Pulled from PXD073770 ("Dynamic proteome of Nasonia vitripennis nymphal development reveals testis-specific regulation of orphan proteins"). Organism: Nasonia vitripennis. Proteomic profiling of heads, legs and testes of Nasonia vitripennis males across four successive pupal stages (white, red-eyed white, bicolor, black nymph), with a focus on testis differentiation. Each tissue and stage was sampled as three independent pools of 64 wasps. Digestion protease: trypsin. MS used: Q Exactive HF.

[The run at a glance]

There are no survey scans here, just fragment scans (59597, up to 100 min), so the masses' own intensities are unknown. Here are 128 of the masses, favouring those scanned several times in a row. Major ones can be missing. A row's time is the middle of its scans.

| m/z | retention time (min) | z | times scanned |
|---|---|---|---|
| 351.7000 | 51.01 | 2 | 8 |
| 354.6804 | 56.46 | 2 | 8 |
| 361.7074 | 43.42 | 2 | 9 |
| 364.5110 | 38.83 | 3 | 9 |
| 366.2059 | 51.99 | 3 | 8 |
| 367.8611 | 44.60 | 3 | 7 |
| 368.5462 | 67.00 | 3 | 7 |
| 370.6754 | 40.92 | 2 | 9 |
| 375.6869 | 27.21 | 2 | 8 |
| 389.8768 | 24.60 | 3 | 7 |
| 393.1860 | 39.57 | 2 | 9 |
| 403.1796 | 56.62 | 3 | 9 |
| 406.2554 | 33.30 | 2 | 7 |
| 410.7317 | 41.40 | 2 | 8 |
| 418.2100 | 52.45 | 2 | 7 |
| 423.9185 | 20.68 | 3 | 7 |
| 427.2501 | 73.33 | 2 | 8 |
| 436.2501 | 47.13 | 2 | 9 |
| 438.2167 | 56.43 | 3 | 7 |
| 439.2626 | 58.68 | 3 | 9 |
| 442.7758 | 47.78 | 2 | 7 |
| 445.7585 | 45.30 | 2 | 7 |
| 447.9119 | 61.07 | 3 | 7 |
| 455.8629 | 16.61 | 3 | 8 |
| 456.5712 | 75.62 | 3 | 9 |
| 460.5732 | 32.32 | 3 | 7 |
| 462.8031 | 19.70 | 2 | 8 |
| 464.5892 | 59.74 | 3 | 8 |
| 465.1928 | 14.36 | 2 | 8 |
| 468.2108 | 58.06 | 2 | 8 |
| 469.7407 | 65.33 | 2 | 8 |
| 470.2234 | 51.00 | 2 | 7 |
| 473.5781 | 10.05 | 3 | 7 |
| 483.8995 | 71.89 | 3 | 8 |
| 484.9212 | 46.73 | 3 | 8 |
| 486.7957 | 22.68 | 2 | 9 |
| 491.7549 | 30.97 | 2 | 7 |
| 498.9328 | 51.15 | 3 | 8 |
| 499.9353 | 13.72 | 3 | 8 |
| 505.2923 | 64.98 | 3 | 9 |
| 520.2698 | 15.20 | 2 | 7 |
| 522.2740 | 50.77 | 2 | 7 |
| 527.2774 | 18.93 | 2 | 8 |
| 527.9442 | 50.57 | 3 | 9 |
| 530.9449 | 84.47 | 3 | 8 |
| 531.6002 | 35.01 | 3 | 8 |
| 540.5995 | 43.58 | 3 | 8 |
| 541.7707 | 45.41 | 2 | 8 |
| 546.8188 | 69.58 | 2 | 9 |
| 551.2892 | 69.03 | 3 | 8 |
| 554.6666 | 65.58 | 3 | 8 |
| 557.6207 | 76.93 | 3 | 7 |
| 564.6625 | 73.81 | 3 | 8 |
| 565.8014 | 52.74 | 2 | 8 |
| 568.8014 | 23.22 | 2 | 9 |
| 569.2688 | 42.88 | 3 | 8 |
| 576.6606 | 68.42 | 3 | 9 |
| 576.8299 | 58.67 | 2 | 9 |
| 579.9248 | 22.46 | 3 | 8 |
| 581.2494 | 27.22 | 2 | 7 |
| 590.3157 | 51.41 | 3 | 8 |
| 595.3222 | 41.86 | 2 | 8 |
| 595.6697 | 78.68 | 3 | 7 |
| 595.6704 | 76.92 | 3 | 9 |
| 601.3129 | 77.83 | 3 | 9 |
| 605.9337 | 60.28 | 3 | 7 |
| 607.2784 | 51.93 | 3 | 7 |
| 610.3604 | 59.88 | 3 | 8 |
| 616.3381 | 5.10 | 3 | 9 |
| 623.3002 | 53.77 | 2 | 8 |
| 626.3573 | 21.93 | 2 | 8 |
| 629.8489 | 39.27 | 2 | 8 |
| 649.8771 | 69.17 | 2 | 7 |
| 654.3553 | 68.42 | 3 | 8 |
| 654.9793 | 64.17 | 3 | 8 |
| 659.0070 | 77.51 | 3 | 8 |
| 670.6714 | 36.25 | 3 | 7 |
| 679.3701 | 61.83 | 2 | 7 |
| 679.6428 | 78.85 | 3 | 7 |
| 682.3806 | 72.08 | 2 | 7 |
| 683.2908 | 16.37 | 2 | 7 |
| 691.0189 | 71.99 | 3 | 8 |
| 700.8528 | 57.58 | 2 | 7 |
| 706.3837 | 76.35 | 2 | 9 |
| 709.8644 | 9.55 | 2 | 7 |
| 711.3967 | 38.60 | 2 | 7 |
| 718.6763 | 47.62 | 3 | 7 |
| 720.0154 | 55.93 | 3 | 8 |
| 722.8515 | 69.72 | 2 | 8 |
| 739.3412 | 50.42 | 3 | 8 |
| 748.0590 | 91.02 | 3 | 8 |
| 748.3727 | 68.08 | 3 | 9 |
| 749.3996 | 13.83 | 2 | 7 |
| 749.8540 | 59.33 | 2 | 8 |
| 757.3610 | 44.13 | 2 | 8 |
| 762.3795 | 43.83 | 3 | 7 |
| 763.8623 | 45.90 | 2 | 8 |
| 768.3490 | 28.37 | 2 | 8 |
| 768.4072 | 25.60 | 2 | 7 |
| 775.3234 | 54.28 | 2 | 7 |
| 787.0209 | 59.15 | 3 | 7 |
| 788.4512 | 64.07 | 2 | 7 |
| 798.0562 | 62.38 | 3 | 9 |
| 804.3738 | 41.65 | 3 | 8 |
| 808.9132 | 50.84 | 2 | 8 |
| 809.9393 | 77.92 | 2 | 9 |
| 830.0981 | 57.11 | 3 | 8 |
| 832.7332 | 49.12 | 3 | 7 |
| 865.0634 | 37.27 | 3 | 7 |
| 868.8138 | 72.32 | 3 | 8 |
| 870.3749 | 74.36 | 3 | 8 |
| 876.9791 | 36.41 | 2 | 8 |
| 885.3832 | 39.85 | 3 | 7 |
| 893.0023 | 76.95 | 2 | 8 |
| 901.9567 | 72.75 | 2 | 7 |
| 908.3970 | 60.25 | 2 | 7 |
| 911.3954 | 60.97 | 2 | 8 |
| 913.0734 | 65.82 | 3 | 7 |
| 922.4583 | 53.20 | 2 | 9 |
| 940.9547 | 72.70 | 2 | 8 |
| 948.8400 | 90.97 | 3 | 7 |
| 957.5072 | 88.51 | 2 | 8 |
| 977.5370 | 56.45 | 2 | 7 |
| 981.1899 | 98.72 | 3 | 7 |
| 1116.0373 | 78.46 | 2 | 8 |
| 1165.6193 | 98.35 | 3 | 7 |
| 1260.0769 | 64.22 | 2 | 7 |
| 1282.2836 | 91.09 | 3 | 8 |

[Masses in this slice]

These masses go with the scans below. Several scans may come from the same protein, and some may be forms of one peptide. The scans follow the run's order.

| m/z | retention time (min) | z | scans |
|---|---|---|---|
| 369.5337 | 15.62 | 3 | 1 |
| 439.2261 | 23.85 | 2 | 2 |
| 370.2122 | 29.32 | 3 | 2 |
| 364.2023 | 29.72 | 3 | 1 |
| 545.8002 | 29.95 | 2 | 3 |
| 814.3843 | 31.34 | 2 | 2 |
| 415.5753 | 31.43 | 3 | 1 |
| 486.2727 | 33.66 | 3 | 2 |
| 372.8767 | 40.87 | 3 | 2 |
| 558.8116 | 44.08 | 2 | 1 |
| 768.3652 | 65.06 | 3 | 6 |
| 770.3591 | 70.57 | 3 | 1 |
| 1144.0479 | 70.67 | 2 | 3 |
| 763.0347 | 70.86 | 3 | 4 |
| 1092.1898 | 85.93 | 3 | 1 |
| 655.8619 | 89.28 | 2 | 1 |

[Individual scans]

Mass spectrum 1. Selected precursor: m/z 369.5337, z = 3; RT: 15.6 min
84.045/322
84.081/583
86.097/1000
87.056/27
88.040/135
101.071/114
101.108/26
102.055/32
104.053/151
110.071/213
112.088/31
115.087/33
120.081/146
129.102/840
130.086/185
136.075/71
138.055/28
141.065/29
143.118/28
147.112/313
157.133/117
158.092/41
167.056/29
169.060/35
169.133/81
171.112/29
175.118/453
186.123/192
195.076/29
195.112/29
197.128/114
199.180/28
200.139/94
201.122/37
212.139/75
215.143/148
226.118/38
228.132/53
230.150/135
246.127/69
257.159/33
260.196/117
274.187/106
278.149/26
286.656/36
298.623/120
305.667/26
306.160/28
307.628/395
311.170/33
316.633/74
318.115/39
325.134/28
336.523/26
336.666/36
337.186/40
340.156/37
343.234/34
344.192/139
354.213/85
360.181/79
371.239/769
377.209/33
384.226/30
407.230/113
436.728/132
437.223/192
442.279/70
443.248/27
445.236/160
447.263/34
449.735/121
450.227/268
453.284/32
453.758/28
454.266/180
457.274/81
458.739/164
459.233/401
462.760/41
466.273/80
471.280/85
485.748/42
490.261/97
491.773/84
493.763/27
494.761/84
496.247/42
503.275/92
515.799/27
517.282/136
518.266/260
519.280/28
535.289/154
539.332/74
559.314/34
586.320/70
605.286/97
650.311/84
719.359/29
Fragment annotation:
147.11 → y1 +K
260.20 → y2 +L
407.23 → y3 +M[Oxidation]
535.29 → y4 +Q
650.31 → y5 +D
503.28 → y8++ +KNL
230.15 → b2 +TK
344.19 → b3 +N
457.27 → b4 +L
286.66 → b5++ +D
129.10 → y1-H2O
130.09 → y1-NH3
343.23 → y3-CH4SO
517.28 → y4-H2O
518.27 → y4-NH3
586.32 → y5-CH4SO
494.76 → y8-NH3++
212.14 → b2-H2O
84.05 → immonium Q-NH3
84.08 → immonium K-NH3
86.10 → immonium L/I
87.06 → immonium N
88.04 → immonium D
101.07 → immonium Q
101.11 → immonium K
104.05 → immonium M
Match: TKNLDQM[Oxidation]LK
Probability correct: 99%

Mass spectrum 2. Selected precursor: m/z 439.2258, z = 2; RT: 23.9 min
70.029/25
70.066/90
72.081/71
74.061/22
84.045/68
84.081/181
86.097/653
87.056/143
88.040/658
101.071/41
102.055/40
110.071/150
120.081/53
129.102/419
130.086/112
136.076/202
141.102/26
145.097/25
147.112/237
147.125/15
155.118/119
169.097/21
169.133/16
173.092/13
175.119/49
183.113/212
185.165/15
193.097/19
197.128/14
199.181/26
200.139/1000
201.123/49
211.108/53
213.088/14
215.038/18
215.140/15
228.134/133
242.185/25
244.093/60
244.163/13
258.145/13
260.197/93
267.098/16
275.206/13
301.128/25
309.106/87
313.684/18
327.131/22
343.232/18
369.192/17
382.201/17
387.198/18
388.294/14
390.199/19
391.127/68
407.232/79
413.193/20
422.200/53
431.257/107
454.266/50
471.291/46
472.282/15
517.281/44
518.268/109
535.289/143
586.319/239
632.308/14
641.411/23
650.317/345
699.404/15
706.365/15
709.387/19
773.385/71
Compared with scan 1, the neutral mass is about 229.14 Da lighter. Shared peaks include scan 1's y1, y2, y3, y4 and y5. Moved by the same mass: that scan's b4 to 228.13 (b2 here).
Fragment annotation:
147.11 → y1 +K
260.20 → y2 +L
407.23 → y3 +M[Oxidation]
535.29 → y4 +Q
650.32 → y5 +D
382.20 → y6++ +L
228.13 → b2 +NL
129.10 → y1-H2O
130.09 → y1-NH3
242.19 → y2-H2O
343.23 → y3-CH4SO
471.29 → y4-CH4SO
517.28 → y4-H2O
518.27 → y4-NH3
586.32 → y5-CH4SO
632.31 → y5-H2O
699.40 → y6-CH4SO
211.11 → b2-NH3
87.06 → a1
200.14 → a2
244.09 → internal DQ
391.13 → internal DQM[Oxidation]
84.05 → immonium Q-NH3
84.08 → immonium K-NH3
86.10 → immonium L/I
88.04 → immonium D
101.07 → immonium Q
Match: NLDQM[Oxidation]LK
Probability correct: 99%

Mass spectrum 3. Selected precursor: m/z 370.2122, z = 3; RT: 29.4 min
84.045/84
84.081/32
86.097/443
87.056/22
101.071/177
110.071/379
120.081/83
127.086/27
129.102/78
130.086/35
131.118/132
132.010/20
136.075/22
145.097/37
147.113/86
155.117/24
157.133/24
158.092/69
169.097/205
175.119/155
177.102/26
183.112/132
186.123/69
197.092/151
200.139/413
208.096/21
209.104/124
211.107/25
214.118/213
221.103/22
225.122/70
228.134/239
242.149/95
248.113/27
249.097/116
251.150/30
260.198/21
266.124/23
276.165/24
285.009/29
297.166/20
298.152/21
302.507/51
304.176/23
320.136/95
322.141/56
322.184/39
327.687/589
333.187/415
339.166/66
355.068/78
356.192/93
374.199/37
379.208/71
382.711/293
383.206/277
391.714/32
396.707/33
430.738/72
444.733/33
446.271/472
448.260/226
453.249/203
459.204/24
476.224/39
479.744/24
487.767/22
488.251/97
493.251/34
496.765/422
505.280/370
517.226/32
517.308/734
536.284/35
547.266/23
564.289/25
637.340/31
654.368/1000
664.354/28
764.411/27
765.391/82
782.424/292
Fragment annotation:
175.12 → y1 +R
276.17 → y2 +T
333.19 → y3 +G
446.27 → y4 +L
517.31 → y5 +A
654.37 → y6 +H
327.69 → y6++
782.42 → y7 +Q
391.71 → y7++
448.26 → y8++ +L
505.28 → y9++ +N
214.12 → b2 +VN
158.09 → y1-NH3
637.34 → y6-NH3
764.41 → y7-H2O
382.71 → y7-H2O++
383.21 → y7-NH3++
496.77 → y9-NH3++
197.09 → b2-NH3
186.12 → a2
200.14 → internal NL-CO
209.10 → internal HA
228.13 → internal NL
242.15 → internal LQ
266.12 → internal QH
322.18 → internal HAL
356.19 → internal NLQ
379.21 → internal LQH
493.25 → internal NLQH
84.05 → immonium Q-NH3
86.10 → immonium L/I
87.06 → immonium N
101.07 → immonium Q
110.07 → immonium H
Match: VNLQHALGTR
Probability correct: 99%

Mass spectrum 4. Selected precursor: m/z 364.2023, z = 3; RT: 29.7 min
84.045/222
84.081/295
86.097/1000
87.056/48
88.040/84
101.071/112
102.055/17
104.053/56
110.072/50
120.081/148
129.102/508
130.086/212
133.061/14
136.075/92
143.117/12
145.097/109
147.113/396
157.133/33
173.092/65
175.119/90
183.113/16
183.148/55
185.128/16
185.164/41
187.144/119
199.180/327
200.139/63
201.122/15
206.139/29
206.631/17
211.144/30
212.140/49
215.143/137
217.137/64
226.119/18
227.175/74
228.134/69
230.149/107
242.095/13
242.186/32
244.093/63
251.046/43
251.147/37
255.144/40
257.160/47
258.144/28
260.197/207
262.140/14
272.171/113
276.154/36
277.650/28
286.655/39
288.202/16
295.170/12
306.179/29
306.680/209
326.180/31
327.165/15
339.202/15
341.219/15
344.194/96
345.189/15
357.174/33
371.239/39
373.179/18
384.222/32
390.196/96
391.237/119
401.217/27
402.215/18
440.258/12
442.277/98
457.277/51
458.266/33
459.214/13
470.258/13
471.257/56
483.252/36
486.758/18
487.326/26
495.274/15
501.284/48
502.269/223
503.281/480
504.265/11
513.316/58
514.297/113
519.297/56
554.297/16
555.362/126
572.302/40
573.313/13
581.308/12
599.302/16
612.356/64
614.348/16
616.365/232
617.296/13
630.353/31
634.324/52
Compared with scan 1, the neutral mass is about 15.99 Da lighter. Shared peaks include scan 1's b2, b3, b4, b5++, y1 and y2. Moved by the same mass, divided by the ion's charge: scan 1's y3 to 391.24, y4 to 519.30, y5 to 634.32, y8++ to 495.27.
Fragment annotation:
147.11 → y1 +K
260.20 → y2 +L
391.24 → y3 +M
519.30 → y4 +Q
634.32 → y5 +D
495.27 → y8++ +KNL
230.15 → b2 +TK
344.19 → b3 +N
457.28 → b4 +L
572.30 → b5 +D
286.66 → b5++
129.10 → y1-H2O
130.09 → y1-NH3
242.19 → y2-H2O
501.28 → y4-H2O
502.27 → y4-NH3
617.30 → y5-NH3
486.76 → y8-NH3++
212.14 → b2-H2O
326.18 → b3-H2O
327.17 → b3-NH3
554.30 → b5-H2O
277.65 → b5-H2O++
357.17 → internal LDQ
471.26 → internal KNLD
84.05 → immonium Q-NH3
84.08 → immonium K-NH3
86.10 → immonium L/I
87.06 → immonium N
88.04 → immonium D
101.07 → immonium Q
104.05 → immonium M
Match: TKNLDQMLK
Probability correct: 99%

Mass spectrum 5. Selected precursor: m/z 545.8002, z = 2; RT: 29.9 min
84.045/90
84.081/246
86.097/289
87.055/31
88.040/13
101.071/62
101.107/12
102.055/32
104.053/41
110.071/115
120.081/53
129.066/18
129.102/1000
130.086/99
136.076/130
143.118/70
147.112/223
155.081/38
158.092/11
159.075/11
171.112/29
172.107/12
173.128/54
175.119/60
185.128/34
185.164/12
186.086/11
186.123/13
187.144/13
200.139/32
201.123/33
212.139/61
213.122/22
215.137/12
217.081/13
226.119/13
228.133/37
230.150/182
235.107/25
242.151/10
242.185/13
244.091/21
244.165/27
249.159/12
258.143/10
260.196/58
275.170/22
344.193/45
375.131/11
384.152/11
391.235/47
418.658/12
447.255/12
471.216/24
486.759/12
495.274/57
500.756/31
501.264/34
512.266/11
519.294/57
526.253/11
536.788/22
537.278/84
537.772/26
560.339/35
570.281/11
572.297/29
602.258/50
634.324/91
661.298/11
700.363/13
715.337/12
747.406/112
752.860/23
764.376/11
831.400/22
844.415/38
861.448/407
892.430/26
The same neutral mass as scan 4, in a different charge state and at about the same time. Recurring here: that scan's b3, b5, y1, y2, y3, y4, y5 and y8++.
Fragment annotation:
147.11 → y1 +K
260.20 → y2 +L
391.24 → y3 +M
519.29 → y4 +Q
634.32 → y5 +D
747.41 → y6 +L
861.45 → y7 +N
495.27 → y8++ +K
230.15 → b2 +TK
344.19 → b3 +N
572.30 → b5 +LD
700.36 → b6 +Q
831.40 → b7 +M
129.10 → y1-H2O
130.09 → y1-NH3
242.19 → y2-H2O
844.42 → y7-NH3
486.76 → y8-NH3++
212.14 → b2-H2O
213.12 → b2-NH3
536.79 → precursor-H2O++
200.14 → internal NL-CO
228.13 → internal NL
244.09 → internal DQ
375.13 → internal DQM
471.22 → internal NLDQ
84.05 → immonium Q-NH3
84.08 → immonium K-NH3
86.10 → immonium L/I
87.06 → immonium N
88.04 → immonium D
101.07 → immonium Q
101.11 → immonium K
104.05 → immonium M
Match: TKNLDQMLK
Probability correct: 99%

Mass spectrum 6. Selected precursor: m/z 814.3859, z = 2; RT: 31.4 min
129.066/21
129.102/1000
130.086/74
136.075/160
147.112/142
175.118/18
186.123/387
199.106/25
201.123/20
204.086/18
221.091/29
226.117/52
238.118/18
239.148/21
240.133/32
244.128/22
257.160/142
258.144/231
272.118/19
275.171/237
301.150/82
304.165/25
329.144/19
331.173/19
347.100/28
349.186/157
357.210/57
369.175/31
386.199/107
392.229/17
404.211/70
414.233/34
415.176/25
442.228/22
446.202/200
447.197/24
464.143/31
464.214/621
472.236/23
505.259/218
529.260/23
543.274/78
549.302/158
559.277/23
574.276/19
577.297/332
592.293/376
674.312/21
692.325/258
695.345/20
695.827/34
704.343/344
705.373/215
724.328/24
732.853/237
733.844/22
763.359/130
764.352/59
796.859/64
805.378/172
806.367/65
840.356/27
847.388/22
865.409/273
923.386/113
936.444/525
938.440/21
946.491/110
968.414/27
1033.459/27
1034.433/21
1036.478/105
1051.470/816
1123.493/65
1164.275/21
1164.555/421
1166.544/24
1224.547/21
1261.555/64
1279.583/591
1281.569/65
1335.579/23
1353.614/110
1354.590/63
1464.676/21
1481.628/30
Fragment annotation:
147.11 → y1 +K
275.17 → y2 +Q
404.21 → y3 +E
505.26 → y4 +T
592.29 → y5 +S
705.37 → y6 +L
865.41 → y7 +C[Carbamidomethyl]
936.44 → y8 +A
1051.47 → y9 +D
1164.56 → y10 +I
1279.58 → y11 +D
704.34 → y12++ +K
1464.68 → y13 +G
732.85 → y13++
221.09 → b2 +YG
349.19 → b3 +K
464.21 → b4 +D
577.30 → b5 +I
692.33 → b6 +D
763.36 → b7 +A
923.39 → b8 +C[Carbamidomethyl]
1036.48 → b9 +L
1123.49 → b10 +S
1224.55 → b11 +T
1353.61 → b12 +E
129.10 → y1-H2O
130.09 → y1-NH3
257.16 → y2-H2O
258.14 → y2-NH3
386.20 → y3-H2O
574.28 → y5-H2O
847.39 → y7-H2O
1033.46 → y9-H2O
1034.43 → y9-NH3
1261.56 → y11-H2O
695.35 → y12-H2O++
695.83 → y12-NH3++
724.33 → y13-NH3++
331.17 → b3-H2O
446.20 → b4-H2O
674.31 → b6-H2O
1335.58 → b12-H2O
549.30 → a5
805.38 → precursor-H2O++
186.12 → internal GK
201.12 → internal LS
244.13 → internal KD
301.15 → internal GKD
347.10 → internal DAC[Carbamidomethyl]
357.21 → internal KDI
414.23 → internal GKDI
472.24 → internal KDID
136.08 → immonium Y
Match: YGKDIDAC[Carbamidomethyl]LSTEQK
Probability correct: 99%

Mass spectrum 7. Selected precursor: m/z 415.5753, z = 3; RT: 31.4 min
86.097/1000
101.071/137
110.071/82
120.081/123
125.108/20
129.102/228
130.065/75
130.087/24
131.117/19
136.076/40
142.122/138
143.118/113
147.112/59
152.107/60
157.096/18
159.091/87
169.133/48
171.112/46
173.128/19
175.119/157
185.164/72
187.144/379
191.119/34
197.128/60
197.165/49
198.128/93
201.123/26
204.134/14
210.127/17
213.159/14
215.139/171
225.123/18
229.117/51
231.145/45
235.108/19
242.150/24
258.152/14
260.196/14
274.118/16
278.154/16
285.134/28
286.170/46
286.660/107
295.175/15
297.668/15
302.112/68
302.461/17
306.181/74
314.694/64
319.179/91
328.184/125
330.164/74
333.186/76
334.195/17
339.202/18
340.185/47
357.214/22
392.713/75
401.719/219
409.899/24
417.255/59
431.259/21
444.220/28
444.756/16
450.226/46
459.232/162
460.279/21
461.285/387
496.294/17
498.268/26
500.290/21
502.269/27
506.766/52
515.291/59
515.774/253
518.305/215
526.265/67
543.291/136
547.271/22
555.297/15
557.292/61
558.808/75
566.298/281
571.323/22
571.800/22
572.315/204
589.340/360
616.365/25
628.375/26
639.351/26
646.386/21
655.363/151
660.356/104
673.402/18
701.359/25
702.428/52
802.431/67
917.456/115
Fragment annotation:
147.11 → y1 +K
461.29 → y4 +GTR
231.15 → y4++
589.34 → y5 +Q
295.18 → y5++
702.43 → y6 +L
444.76 → y7++ +W
502.27 → y8++ +D
558.81 → y9++ +L
357.21 → b3 +KLD
543.29 → b4 +W
129.10 → y1-H2O
130.09 → y1-NH3
572.32 → y5-NH3
286.17 → y5-H2O++
286.66 → y5-NH3++
339.20 → b3-H2O
340.19 → b3-NH3
526.27 → b4-NH3
639.35 → b5-NH3
409.90 → precursor-NH3+++
86.10 → immonium L/I
101.07 → immonium Q
159.09 → immonium W
Match: KLDWLQGTRK
Probability correct: 99%
Looks chimeric with: LTLDFHTNKR (3+, m/z 415.56): y1 175.12, b2 215.14, y3 417.26, y4 518.31, y5 655.36, y6 802.43, y7 917.46

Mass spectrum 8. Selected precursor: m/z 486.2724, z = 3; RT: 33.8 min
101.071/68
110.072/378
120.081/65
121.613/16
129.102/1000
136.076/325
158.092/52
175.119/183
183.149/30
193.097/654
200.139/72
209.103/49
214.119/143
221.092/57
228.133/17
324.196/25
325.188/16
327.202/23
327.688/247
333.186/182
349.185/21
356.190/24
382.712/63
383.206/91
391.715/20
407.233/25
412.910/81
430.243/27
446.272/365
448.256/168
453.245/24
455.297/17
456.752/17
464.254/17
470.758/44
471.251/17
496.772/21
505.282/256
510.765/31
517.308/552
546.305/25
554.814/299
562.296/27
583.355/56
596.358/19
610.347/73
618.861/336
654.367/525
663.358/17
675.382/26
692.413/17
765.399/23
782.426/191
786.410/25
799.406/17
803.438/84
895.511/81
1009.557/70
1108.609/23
Relative to scan 3, this peptide measures about 348.18 Da heavier. Recurring here: scan 3's y3, y4, y5, y6, y6++, y7, y7++ and y9++. Shifted by that mass: scan 3's b2 to 562.30 (b5 here).
Fragment annotation:
175.12 → y1 +R
333.19 → y3 +GT
446.27 → y4 +L
517.31 → y5 +A
654.37 → y6 +H
327.69 → y6++
782.43 → y7 +Q
391.72 → y7++
895.51 → y8 +L
1009.56 → y9 +N
505.28 → y9++
1108.61 → y10 +V
554.81 → y10++
618.86 → y11++ +K
412.91 → y11+++
221.09 → b2 +GY
349.19 → b3 +K
448.26 → b4 +V
562.30 → b5 +N
675.38 → b6 +L
803.44 → b7 +Q
470.76 → b8++ +H
158.09 → y1-NH3
765.40 → y7-NH3
382.71 → y7-H2O++
383.21 → y7-NH3++
496.77 → y9-NH3++
546.31 → y10-NH3++
610.35 → y11-NH3++
430.24 → b4-H2O
786.41 → b7-NH3
193.10 → a2
200.14 → internal NL-CO
209.10 → internal HA
214.12 → internal VN
228.13 → internal NL
327.20 → internal VNL
356.19 → internal NLQ
455.30 → internal KVNL
101.07 → immonium Q
110.07 → immonium H
136.08 → immonium Y
Match: GYKVNLQHALGTR
Probability correct: 99%

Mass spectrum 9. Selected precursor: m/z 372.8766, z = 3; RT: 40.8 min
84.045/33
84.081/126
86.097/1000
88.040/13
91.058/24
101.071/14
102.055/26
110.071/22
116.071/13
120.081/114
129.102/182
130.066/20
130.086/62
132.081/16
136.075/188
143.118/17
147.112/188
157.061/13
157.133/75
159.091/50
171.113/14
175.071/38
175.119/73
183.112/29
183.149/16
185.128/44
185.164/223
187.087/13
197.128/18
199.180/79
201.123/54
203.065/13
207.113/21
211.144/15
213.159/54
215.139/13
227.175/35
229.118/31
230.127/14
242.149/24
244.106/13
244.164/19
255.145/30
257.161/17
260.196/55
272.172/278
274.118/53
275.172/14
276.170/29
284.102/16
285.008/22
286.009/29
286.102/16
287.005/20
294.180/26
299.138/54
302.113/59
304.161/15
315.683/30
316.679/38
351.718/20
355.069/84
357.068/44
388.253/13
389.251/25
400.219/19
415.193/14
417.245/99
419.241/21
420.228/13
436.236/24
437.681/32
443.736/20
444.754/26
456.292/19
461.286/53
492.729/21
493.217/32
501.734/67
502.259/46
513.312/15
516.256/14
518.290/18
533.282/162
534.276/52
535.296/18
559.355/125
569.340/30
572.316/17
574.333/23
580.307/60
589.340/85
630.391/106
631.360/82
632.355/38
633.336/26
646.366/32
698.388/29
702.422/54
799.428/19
Relative to scan 7, this peptide measures about 128.10 Da lighter. Shared peaks include that scan's y1, y4, y5, y6 and y7++. Moved by the same mass: that scan's b3 to 229.12 (b2 here), b4 to 415.19 (b3 here).
Fragment annotation:
147.11 → y1 +K
461.29 → y4 +GTR
589.34 → y5 +Q
702.42 → y6 +L
351.72 → y6++
444.75 → y7++ +W
229.12 → b2 +LD
415.19 → b3 +W
129.10 → y1-H2O
130.09 → y1-NH3
572.32 → y5-NH3
436.24 → y7-NH3++
201.12 → a2
400.22 → internal LQGT
84.05 → immonium Q-NH3
84.08 → immonium K-NH3
86.10 → immonium L/I
88.04 → immonium D
101.07 → immonium Q
159.09 → immonium W
Match: LDWLQGTRK
Probability correct: 99%

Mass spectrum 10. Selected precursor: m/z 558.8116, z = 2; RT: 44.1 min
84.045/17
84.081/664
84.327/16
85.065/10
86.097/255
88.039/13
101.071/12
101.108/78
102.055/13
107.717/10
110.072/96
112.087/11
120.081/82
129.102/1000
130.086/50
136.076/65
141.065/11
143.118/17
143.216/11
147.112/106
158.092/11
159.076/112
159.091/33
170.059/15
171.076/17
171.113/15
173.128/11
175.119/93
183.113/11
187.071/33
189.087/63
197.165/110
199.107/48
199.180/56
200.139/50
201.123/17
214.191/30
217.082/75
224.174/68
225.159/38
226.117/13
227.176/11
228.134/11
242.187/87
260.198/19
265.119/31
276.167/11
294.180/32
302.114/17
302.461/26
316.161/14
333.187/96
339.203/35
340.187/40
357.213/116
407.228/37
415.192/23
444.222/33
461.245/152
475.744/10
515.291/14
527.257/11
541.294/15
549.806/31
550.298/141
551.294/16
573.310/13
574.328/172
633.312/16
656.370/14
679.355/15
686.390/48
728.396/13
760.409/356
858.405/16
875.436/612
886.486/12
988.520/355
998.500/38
Compared with scan 7, the neutral mass is about 128.10 Da lighter. Shared peaks include scan 7's b3. Shifted by that mass: that scan's y4 to 333.19 (y3 here), y5 to 461.25 (y4 here), y6 to 574.33 (y5 here).
Fragment annotation:
175.12 → y1 +R
276.17 → y2 +T
333.19 → y3 +G
461.25 → y4 +Q
574.33 → y5 +L
760.41 → y6 +W
875.44 → y7 +D
988.52 → y8 +L
242.19 → b2 +KL
357.21 → b3 +D
656.37 → b5 +WL
158.09 → y1-NH3
316.16 → y3-NH3
444.22 → y4-NH3
858.41 → y7-NH3
224.17 → b2-H2O
225.16 → b2-NH3
339.20 → b3-H2O
340.19 → b3-NH3
101.11 → a1
214.19 → a2
549.81 → precursor-H2O++
550.30 → precursor-NH3++
141.07 → internal GT-H2O
159.08 → internal GT
302.11 → internal DW
84.05 → immonium Q-NH3
84.08 → immonium K-NH3
86.10 → immonium L/I
88.04 → immonium D
101.07 → immonium Q
112.09 → immonium R-NH3
159.09 → immonium W
Match: KLDWLQGTR
Probability correct: 99%

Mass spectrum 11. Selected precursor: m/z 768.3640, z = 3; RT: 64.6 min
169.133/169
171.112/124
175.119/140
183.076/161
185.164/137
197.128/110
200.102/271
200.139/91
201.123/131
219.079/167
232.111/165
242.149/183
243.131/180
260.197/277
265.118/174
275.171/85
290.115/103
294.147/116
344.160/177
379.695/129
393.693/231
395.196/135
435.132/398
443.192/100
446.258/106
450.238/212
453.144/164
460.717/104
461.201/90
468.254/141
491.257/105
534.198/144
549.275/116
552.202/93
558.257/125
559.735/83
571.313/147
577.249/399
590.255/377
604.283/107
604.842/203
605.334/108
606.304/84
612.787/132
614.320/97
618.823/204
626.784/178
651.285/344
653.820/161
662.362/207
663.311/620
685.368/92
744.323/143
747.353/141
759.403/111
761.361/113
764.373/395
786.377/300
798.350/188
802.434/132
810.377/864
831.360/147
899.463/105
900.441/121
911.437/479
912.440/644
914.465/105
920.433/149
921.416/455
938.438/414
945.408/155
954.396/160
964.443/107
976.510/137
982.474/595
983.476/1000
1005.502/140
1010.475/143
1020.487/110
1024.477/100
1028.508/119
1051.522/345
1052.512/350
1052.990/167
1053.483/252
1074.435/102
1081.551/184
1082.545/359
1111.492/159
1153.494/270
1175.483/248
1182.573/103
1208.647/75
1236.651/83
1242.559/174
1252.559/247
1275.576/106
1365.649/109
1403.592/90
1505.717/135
Fragment annotation:
260.20 → y2 +LK
446.26 → y4 +AD
663.31 → y6 +GC[Carbamidomethyl]
810.38 → y7 +F
938.44 → y8 +Q
1051.52 → y9 +L
1505.72 → y13
200.10 → b2 +AQ
798.35 → b8
1153.49 → b11 +PEE
577.25 → b11++
1252.56 → b12 +V
626.78 → b12++
1365.65 → b13 +L
747.35 → b14++ +Q
920.43 → y8-H2O
921.42 → y8-NH3
460.72 → y8-H2O++
183.08 → b2-NH3
Match: AQGM[Oxidation]GVHTPEEVLQFGC[Carbamidomethyl]ADLK
Probability correct: 90%

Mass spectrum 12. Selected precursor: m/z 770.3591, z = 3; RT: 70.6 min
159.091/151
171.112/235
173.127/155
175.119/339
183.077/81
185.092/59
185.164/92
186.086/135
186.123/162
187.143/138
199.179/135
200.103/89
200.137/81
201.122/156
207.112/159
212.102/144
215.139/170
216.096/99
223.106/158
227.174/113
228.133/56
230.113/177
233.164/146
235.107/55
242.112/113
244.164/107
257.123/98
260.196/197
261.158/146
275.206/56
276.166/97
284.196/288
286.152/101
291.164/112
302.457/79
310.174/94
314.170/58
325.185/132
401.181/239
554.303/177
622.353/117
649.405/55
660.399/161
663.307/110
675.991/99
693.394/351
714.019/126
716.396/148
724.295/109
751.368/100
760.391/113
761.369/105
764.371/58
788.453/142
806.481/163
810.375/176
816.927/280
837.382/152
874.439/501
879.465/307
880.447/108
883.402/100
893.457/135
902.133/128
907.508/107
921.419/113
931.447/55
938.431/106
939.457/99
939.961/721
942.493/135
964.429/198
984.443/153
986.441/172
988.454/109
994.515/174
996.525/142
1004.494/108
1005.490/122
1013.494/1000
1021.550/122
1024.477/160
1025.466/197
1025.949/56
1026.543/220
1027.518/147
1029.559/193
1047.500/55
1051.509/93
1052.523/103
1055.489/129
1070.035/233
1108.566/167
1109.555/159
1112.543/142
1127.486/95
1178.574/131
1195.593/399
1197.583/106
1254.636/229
Fragment annotation:
260.20 → y2 +LK
663.31 → y6
810.38 → y7 +F
938.43 → y8 +Q
1051.51 → y9 +L
764.37 → y13++
883.40 → y15++ +HT
1055.49 → y19++
200.10 → b2 +AQ
257.12 → b3 +G
921.42 → y8-NH3
183.08 → b2-NH3
Match: AQGMGVHTPEEVLQFGC[Carbamidomethyl]ADLK with a sodium ion in place of a proton (+21.982 Da); the site is not settled
Probability correct: 40%
Could also be: another sequence or form 60%

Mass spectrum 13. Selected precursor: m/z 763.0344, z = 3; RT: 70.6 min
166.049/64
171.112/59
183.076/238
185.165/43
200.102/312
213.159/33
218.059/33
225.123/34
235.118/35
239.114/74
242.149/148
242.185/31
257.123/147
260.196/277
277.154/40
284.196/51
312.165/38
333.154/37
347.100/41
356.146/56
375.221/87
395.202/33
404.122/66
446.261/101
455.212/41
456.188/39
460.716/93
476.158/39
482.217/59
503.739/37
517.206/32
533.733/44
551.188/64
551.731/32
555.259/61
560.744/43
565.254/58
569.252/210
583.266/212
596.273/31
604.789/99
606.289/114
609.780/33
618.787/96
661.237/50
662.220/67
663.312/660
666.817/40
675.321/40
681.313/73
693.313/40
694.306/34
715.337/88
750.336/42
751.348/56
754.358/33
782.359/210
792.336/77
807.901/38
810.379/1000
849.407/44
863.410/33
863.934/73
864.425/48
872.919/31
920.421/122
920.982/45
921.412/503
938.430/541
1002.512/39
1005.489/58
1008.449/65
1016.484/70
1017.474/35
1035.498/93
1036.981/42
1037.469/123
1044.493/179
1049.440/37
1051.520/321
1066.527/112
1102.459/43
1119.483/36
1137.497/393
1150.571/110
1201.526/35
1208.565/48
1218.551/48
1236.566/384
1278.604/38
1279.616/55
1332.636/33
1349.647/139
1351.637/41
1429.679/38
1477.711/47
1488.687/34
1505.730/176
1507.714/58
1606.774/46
Compared with scan 11, this peptide measures about 15.99 Da lighter. The peaks in common include scan 11's b2, y2, y4, y6, y7, y8, y9 and y13. Moved by the same mass, divided by the ion's charge: scan 11's b8 to 782.36, b11 to 1137.50, b11++ to 569.25, b12 to 1236.57, b12++ to 618.79.
Fragment annotation:
260.20 → y2 +LK
375.22 → y3 +D
446.26 → y4 +A
606.29 → y5 +C[Carbamidomethyl]
663.31 → y6 +G
810.38 → y7 +F
938.43 → y8 +Q
1051.52 → y9 +L
1505.73 → y13
1606.77 → y14 +T
1044.49 → y19++
200.10 → b2 +AQ
257.12 → b3 +G
681.31 → b7
782.36 → b8 +T
1008.45 → b10 +PE
1137.50 → b11 +E
569.25 → b11++
1236.57 → b12 +V
618.79 → b12++
1349.65 → b13 +L
675.32 → b13++
1477.71 → b14 +Q
921.41 → b17++ +FGC[Carbamidomethyl]
242.19 → y2-H2O
920.42 → y8-H2O
460.72 → y8-H2O++
1488.69 → y13-NH3
863.41 → y15-H2O++
1035.50 → y19-H2O++
183.08 → b2-NH3
239.11 → b3-H2O
1119.48 → b11-H2O
560.74 → b11-NH3++
1218.55 → b12-H2O
609.78 → b12-H2O++
666.82 → b13-NH3++
1208.57 → a12
185.17 → internal VL-CO
213.16 → internal VL
218.06 → internal GC[Carbamidomethyl]
242.15 → internal LQ
333.15 → internal QFG
347.10 → internal C[Carbamidomethyl]AD
356.15 → internal PEE
395.20 → internal GVHT
404.12 → internal GC[Carbamidomethyl]AD
455.21 → internal PEEV
Match: AQGMGVHTPEEVLQFGC[Carbamidomethyl]ADLK
Probability correct: 99%

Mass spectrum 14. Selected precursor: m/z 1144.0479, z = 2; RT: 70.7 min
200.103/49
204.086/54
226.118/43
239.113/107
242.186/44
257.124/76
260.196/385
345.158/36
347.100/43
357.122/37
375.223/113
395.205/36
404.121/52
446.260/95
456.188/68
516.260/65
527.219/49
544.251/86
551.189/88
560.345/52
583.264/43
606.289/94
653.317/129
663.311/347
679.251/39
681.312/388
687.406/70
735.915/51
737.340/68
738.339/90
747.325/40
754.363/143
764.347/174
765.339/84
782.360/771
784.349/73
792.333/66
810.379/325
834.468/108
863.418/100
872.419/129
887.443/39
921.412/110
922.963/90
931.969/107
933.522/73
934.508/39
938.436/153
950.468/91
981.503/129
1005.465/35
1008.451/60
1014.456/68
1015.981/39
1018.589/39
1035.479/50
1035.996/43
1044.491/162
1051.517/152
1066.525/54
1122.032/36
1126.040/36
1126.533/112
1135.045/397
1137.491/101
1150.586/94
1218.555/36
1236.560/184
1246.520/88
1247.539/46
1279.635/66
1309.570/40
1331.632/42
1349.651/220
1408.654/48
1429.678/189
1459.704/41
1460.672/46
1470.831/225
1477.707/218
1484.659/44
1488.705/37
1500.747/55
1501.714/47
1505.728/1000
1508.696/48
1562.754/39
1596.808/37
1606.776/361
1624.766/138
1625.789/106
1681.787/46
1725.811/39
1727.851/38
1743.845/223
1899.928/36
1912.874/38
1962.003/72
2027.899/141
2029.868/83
The same neutral mass as scan 13, in a different charge state and at about the same time. Recurring here: that scan's y5, y6, y7, y8, y9, y13, y14 and y19++.
Fragment annotation:
260.20 → y2 +LK
375.22 → y3 +D
446.26 → y4 +A
606.29 → y5 +C[Carbamidomethyl]
663.31 → y6 +G
810.38 → y7 +F
938.44 → y8 +Q
1051.52 → y9 +L
1150.59 → y10 +V
1279.64 → y11 +E
1408.65 → y12 +E
1505.73 → y13 +P
1606.78 → y14 +T
1743.85 → y15 +H
872.42 → y15++
1899.93 → y17 +GV
950.47 → y17++
1015.98 → y18++ +M
1044.49 → y19++ +G
200.10 → b2 +AQ
257.12 → b3 +G
544.25 → b6 +MGV
681.31 → b7 +H
782.36 → b8 +T
1008.45 → b10 +PE
1137.49 → b11 +E
1236.56 → b12 +V
1349.65 → b13 +L
1477.71 → b14 +Q
1624.77 → b15 +F
1681.79 → b16 +G
921.41 → b17++ +C[Carbamidomethyl]
1912.87 → b18 +A
2027.90 → b19 +D
1014.46 → b19++
242.19 → y2-H2O
1488.71 → y13-NH3
1725.81 → y15-H2O
863.42 → y15-H2O++
1035.48 → y19-H2O++
1036.00 → y19-NH3++
239.11 → b3-H2O
527.22 → b6-NH3
764.35 → b8-H2O
765.34 → b8-NH3
1218.56 → b12-H2O
1331.63 → b13-H2O
1459.70 → b14-H2O
1460.67 → b14-NH3
516.26 → a6
653.32 → a7
754.36 → a8
1135.05 → precursor-H2O++
345.16 → internal GMGV
347.10 → internal C[Carbamidomethyl]AD
395.21 → internal GVHT
404.12 → internal GC[Carbamidomethyl]AD
Match: AQGMGVHTPEEVLQFGC[Carbamidomethyl]ADLK
Probability correct: 99%

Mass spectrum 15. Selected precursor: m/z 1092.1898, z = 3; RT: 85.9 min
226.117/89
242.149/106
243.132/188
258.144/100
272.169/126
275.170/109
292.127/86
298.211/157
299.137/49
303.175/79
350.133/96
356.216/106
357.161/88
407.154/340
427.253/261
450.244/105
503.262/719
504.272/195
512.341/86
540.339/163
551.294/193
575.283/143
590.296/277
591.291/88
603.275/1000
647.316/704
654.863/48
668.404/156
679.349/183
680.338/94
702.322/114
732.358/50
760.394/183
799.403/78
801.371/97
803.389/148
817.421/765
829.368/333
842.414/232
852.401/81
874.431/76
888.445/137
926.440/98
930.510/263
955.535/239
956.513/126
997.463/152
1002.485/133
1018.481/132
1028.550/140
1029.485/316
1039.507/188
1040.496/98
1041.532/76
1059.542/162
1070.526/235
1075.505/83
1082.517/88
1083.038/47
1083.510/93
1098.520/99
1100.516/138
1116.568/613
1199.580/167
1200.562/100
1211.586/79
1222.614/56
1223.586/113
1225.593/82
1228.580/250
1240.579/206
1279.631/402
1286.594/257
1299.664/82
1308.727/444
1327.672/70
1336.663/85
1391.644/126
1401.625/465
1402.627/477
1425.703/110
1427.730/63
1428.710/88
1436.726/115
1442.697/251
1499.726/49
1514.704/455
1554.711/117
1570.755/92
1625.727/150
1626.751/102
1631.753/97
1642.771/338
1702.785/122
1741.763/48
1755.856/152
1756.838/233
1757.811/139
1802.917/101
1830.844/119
Fragment annotation: none
Match: unassigned
A peptide near this m/z would explain some peaks: ALLELQLDSEDLYQTFQR (2+, m/z 1091.56): b3 298.21, y2 303.18, b4 427.25, y3 450.24, b5 540.34, y4 551.29, y5 679.35, y6 842.41, y8 1070.53, y10 1286.59, y11 1401.63, y12 1514.70, y13 1642.77, y14 1755.86

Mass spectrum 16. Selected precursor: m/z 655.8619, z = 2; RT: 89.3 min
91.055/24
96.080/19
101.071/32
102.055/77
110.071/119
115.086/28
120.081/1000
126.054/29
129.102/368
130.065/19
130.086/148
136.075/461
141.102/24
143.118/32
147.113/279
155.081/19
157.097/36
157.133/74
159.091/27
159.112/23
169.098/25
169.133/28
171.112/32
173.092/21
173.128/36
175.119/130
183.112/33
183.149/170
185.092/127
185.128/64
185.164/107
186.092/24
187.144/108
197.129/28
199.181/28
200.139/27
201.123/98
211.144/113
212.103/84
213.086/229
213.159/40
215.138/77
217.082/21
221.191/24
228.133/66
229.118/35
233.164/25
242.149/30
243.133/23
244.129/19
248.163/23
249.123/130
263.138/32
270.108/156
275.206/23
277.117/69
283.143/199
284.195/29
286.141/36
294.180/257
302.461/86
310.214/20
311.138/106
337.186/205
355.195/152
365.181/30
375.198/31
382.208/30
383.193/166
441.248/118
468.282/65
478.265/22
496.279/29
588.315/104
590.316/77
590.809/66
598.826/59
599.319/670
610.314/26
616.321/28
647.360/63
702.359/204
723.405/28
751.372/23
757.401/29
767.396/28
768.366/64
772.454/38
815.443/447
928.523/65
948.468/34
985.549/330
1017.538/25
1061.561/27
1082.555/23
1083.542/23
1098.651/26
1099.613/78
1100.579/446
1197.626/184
Fragment annotation:
147.11 → y1 +K
294.18 → y2 +F
441.25 → y3 +F
588.32 → y4 +F
702.36 → y5 +N
815.44 → y6 +L
928.52 → y7 +I
985.55 → y8 +G
1100.58 → y9 +N[Deamidated]
1197.63 → y10 +P
599.32 → y10++
211.14 → b2 +IP
383.19 → b4 +N[Deamidated]G
496.28 → b5 +I
723.41 → b7 +LN
1017.54 → b9 +FF
129.10 → y1-H2O
130.09 → y1-NH3
1083.54 → y9-NH3
590.81 → y10-NH3++
365.18 → b4-H2O
478.27 → b5-H2O
183.15 → a2
355.20 → a4
468.28 → a5
143.12 → internal GI-CO
171.11 → internal GI
185.09 → internal PN[Deamidated]-CO
200.14 → internal LN-CO
213.09 → internal PN[Deamidated]
228.13 → internal LN
270.11 → internal PN[Deamidated]G
284.20 → internal GIL
286.14 → internal N[Deamidated]GI
610.31 → internal PN[Deamidated]GILN
120.08 → immonium F
Match: IPN[Deamidated]GILNFFFK
Probability correct: 99%

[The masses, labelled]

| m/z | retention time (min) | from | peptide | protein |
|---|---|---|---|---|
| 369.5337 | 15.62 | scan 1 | TKNLDQM[Oxidation]LK | Failed axon connections (A0A7M7HDJ2) |
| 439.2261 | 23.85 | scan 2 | NLDQM[Oxidation]LK | Failed axon connections (A0A7M7HDJ2) |
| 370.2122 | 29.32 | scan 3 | VNLQHALGTR | Failed axon connections (A0A7M7HDJ2) |
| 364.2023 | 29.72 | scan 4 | TKNLDQMLK | Failed axon connections (A0A7M7HDJ2) |
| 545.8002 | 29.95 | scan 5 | TKNLDQMLK | Failed axon connections (A0A7M7HDJ2) |
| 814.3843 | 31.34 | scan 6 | YGKDIDAC[Carbamidomethyl]LSTEQK | Failed axon connections (A0A7M7HDJ2) |
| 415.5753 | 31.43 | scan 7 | KLDWLQGTRK | Failed axon connections (A0A7M7HDJ2) |
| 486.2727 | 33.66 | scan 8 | GYKVNLQHALGTR | Failed axon connections (A0A7M7HDJ2) |
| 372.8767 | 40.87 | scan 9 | LDWLQGTRK | Failed axon connections (A0A7M7HDJ2) |
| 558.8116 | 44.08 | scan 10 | KLDWLQGTR | Failed axon connections (A0A7M7HDJ2) |
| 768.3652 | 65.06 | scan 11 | AQGM[Oxidation]GVHTPEEVLQFGC[Carbamidomethyl]ADLK | Failed axon connections (A0A7M7HDJ2) |
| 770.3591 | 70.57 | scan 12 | AQGMGVHTPEEVLQFGC[Carbamidomethyl]ADLK with a sodium ion in place of a proton (+21.982 Da) (unlocalised) (only a guess) | Failed axon connections (A0A7M7HDJ2), if the peptide is right |
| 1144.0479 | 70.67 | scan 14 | AQGMGVHTPEEVLQFGC[Carbamidomethyl]ADLK | Failed axon connections (A0A7M7HDJ2) |
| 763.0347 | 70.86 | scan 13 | AQGMGVHTPEEVLQFGC[Carbamidomethyl]ADLK | Failed axon connections (A0A7M7HDJ2) |
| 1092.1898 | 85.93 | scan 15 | unknown | - |
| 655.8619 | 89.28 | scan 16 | IPN[Deamidated]GILNFFFK | Failed axon connections (A0A7M7HDJ2) |

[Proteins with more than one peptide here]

- Scans 1, 2, 3, 4, 5, 6, 7, 8, 9, 10, 11, 13, 14 and 16: 10 peptides of Failed axon connections (A0A7M7HDJ2). These scans cover residues 182-195, 218-250, 256-265 and 268-288 of its 425 residues. Scan 12 may belong here too.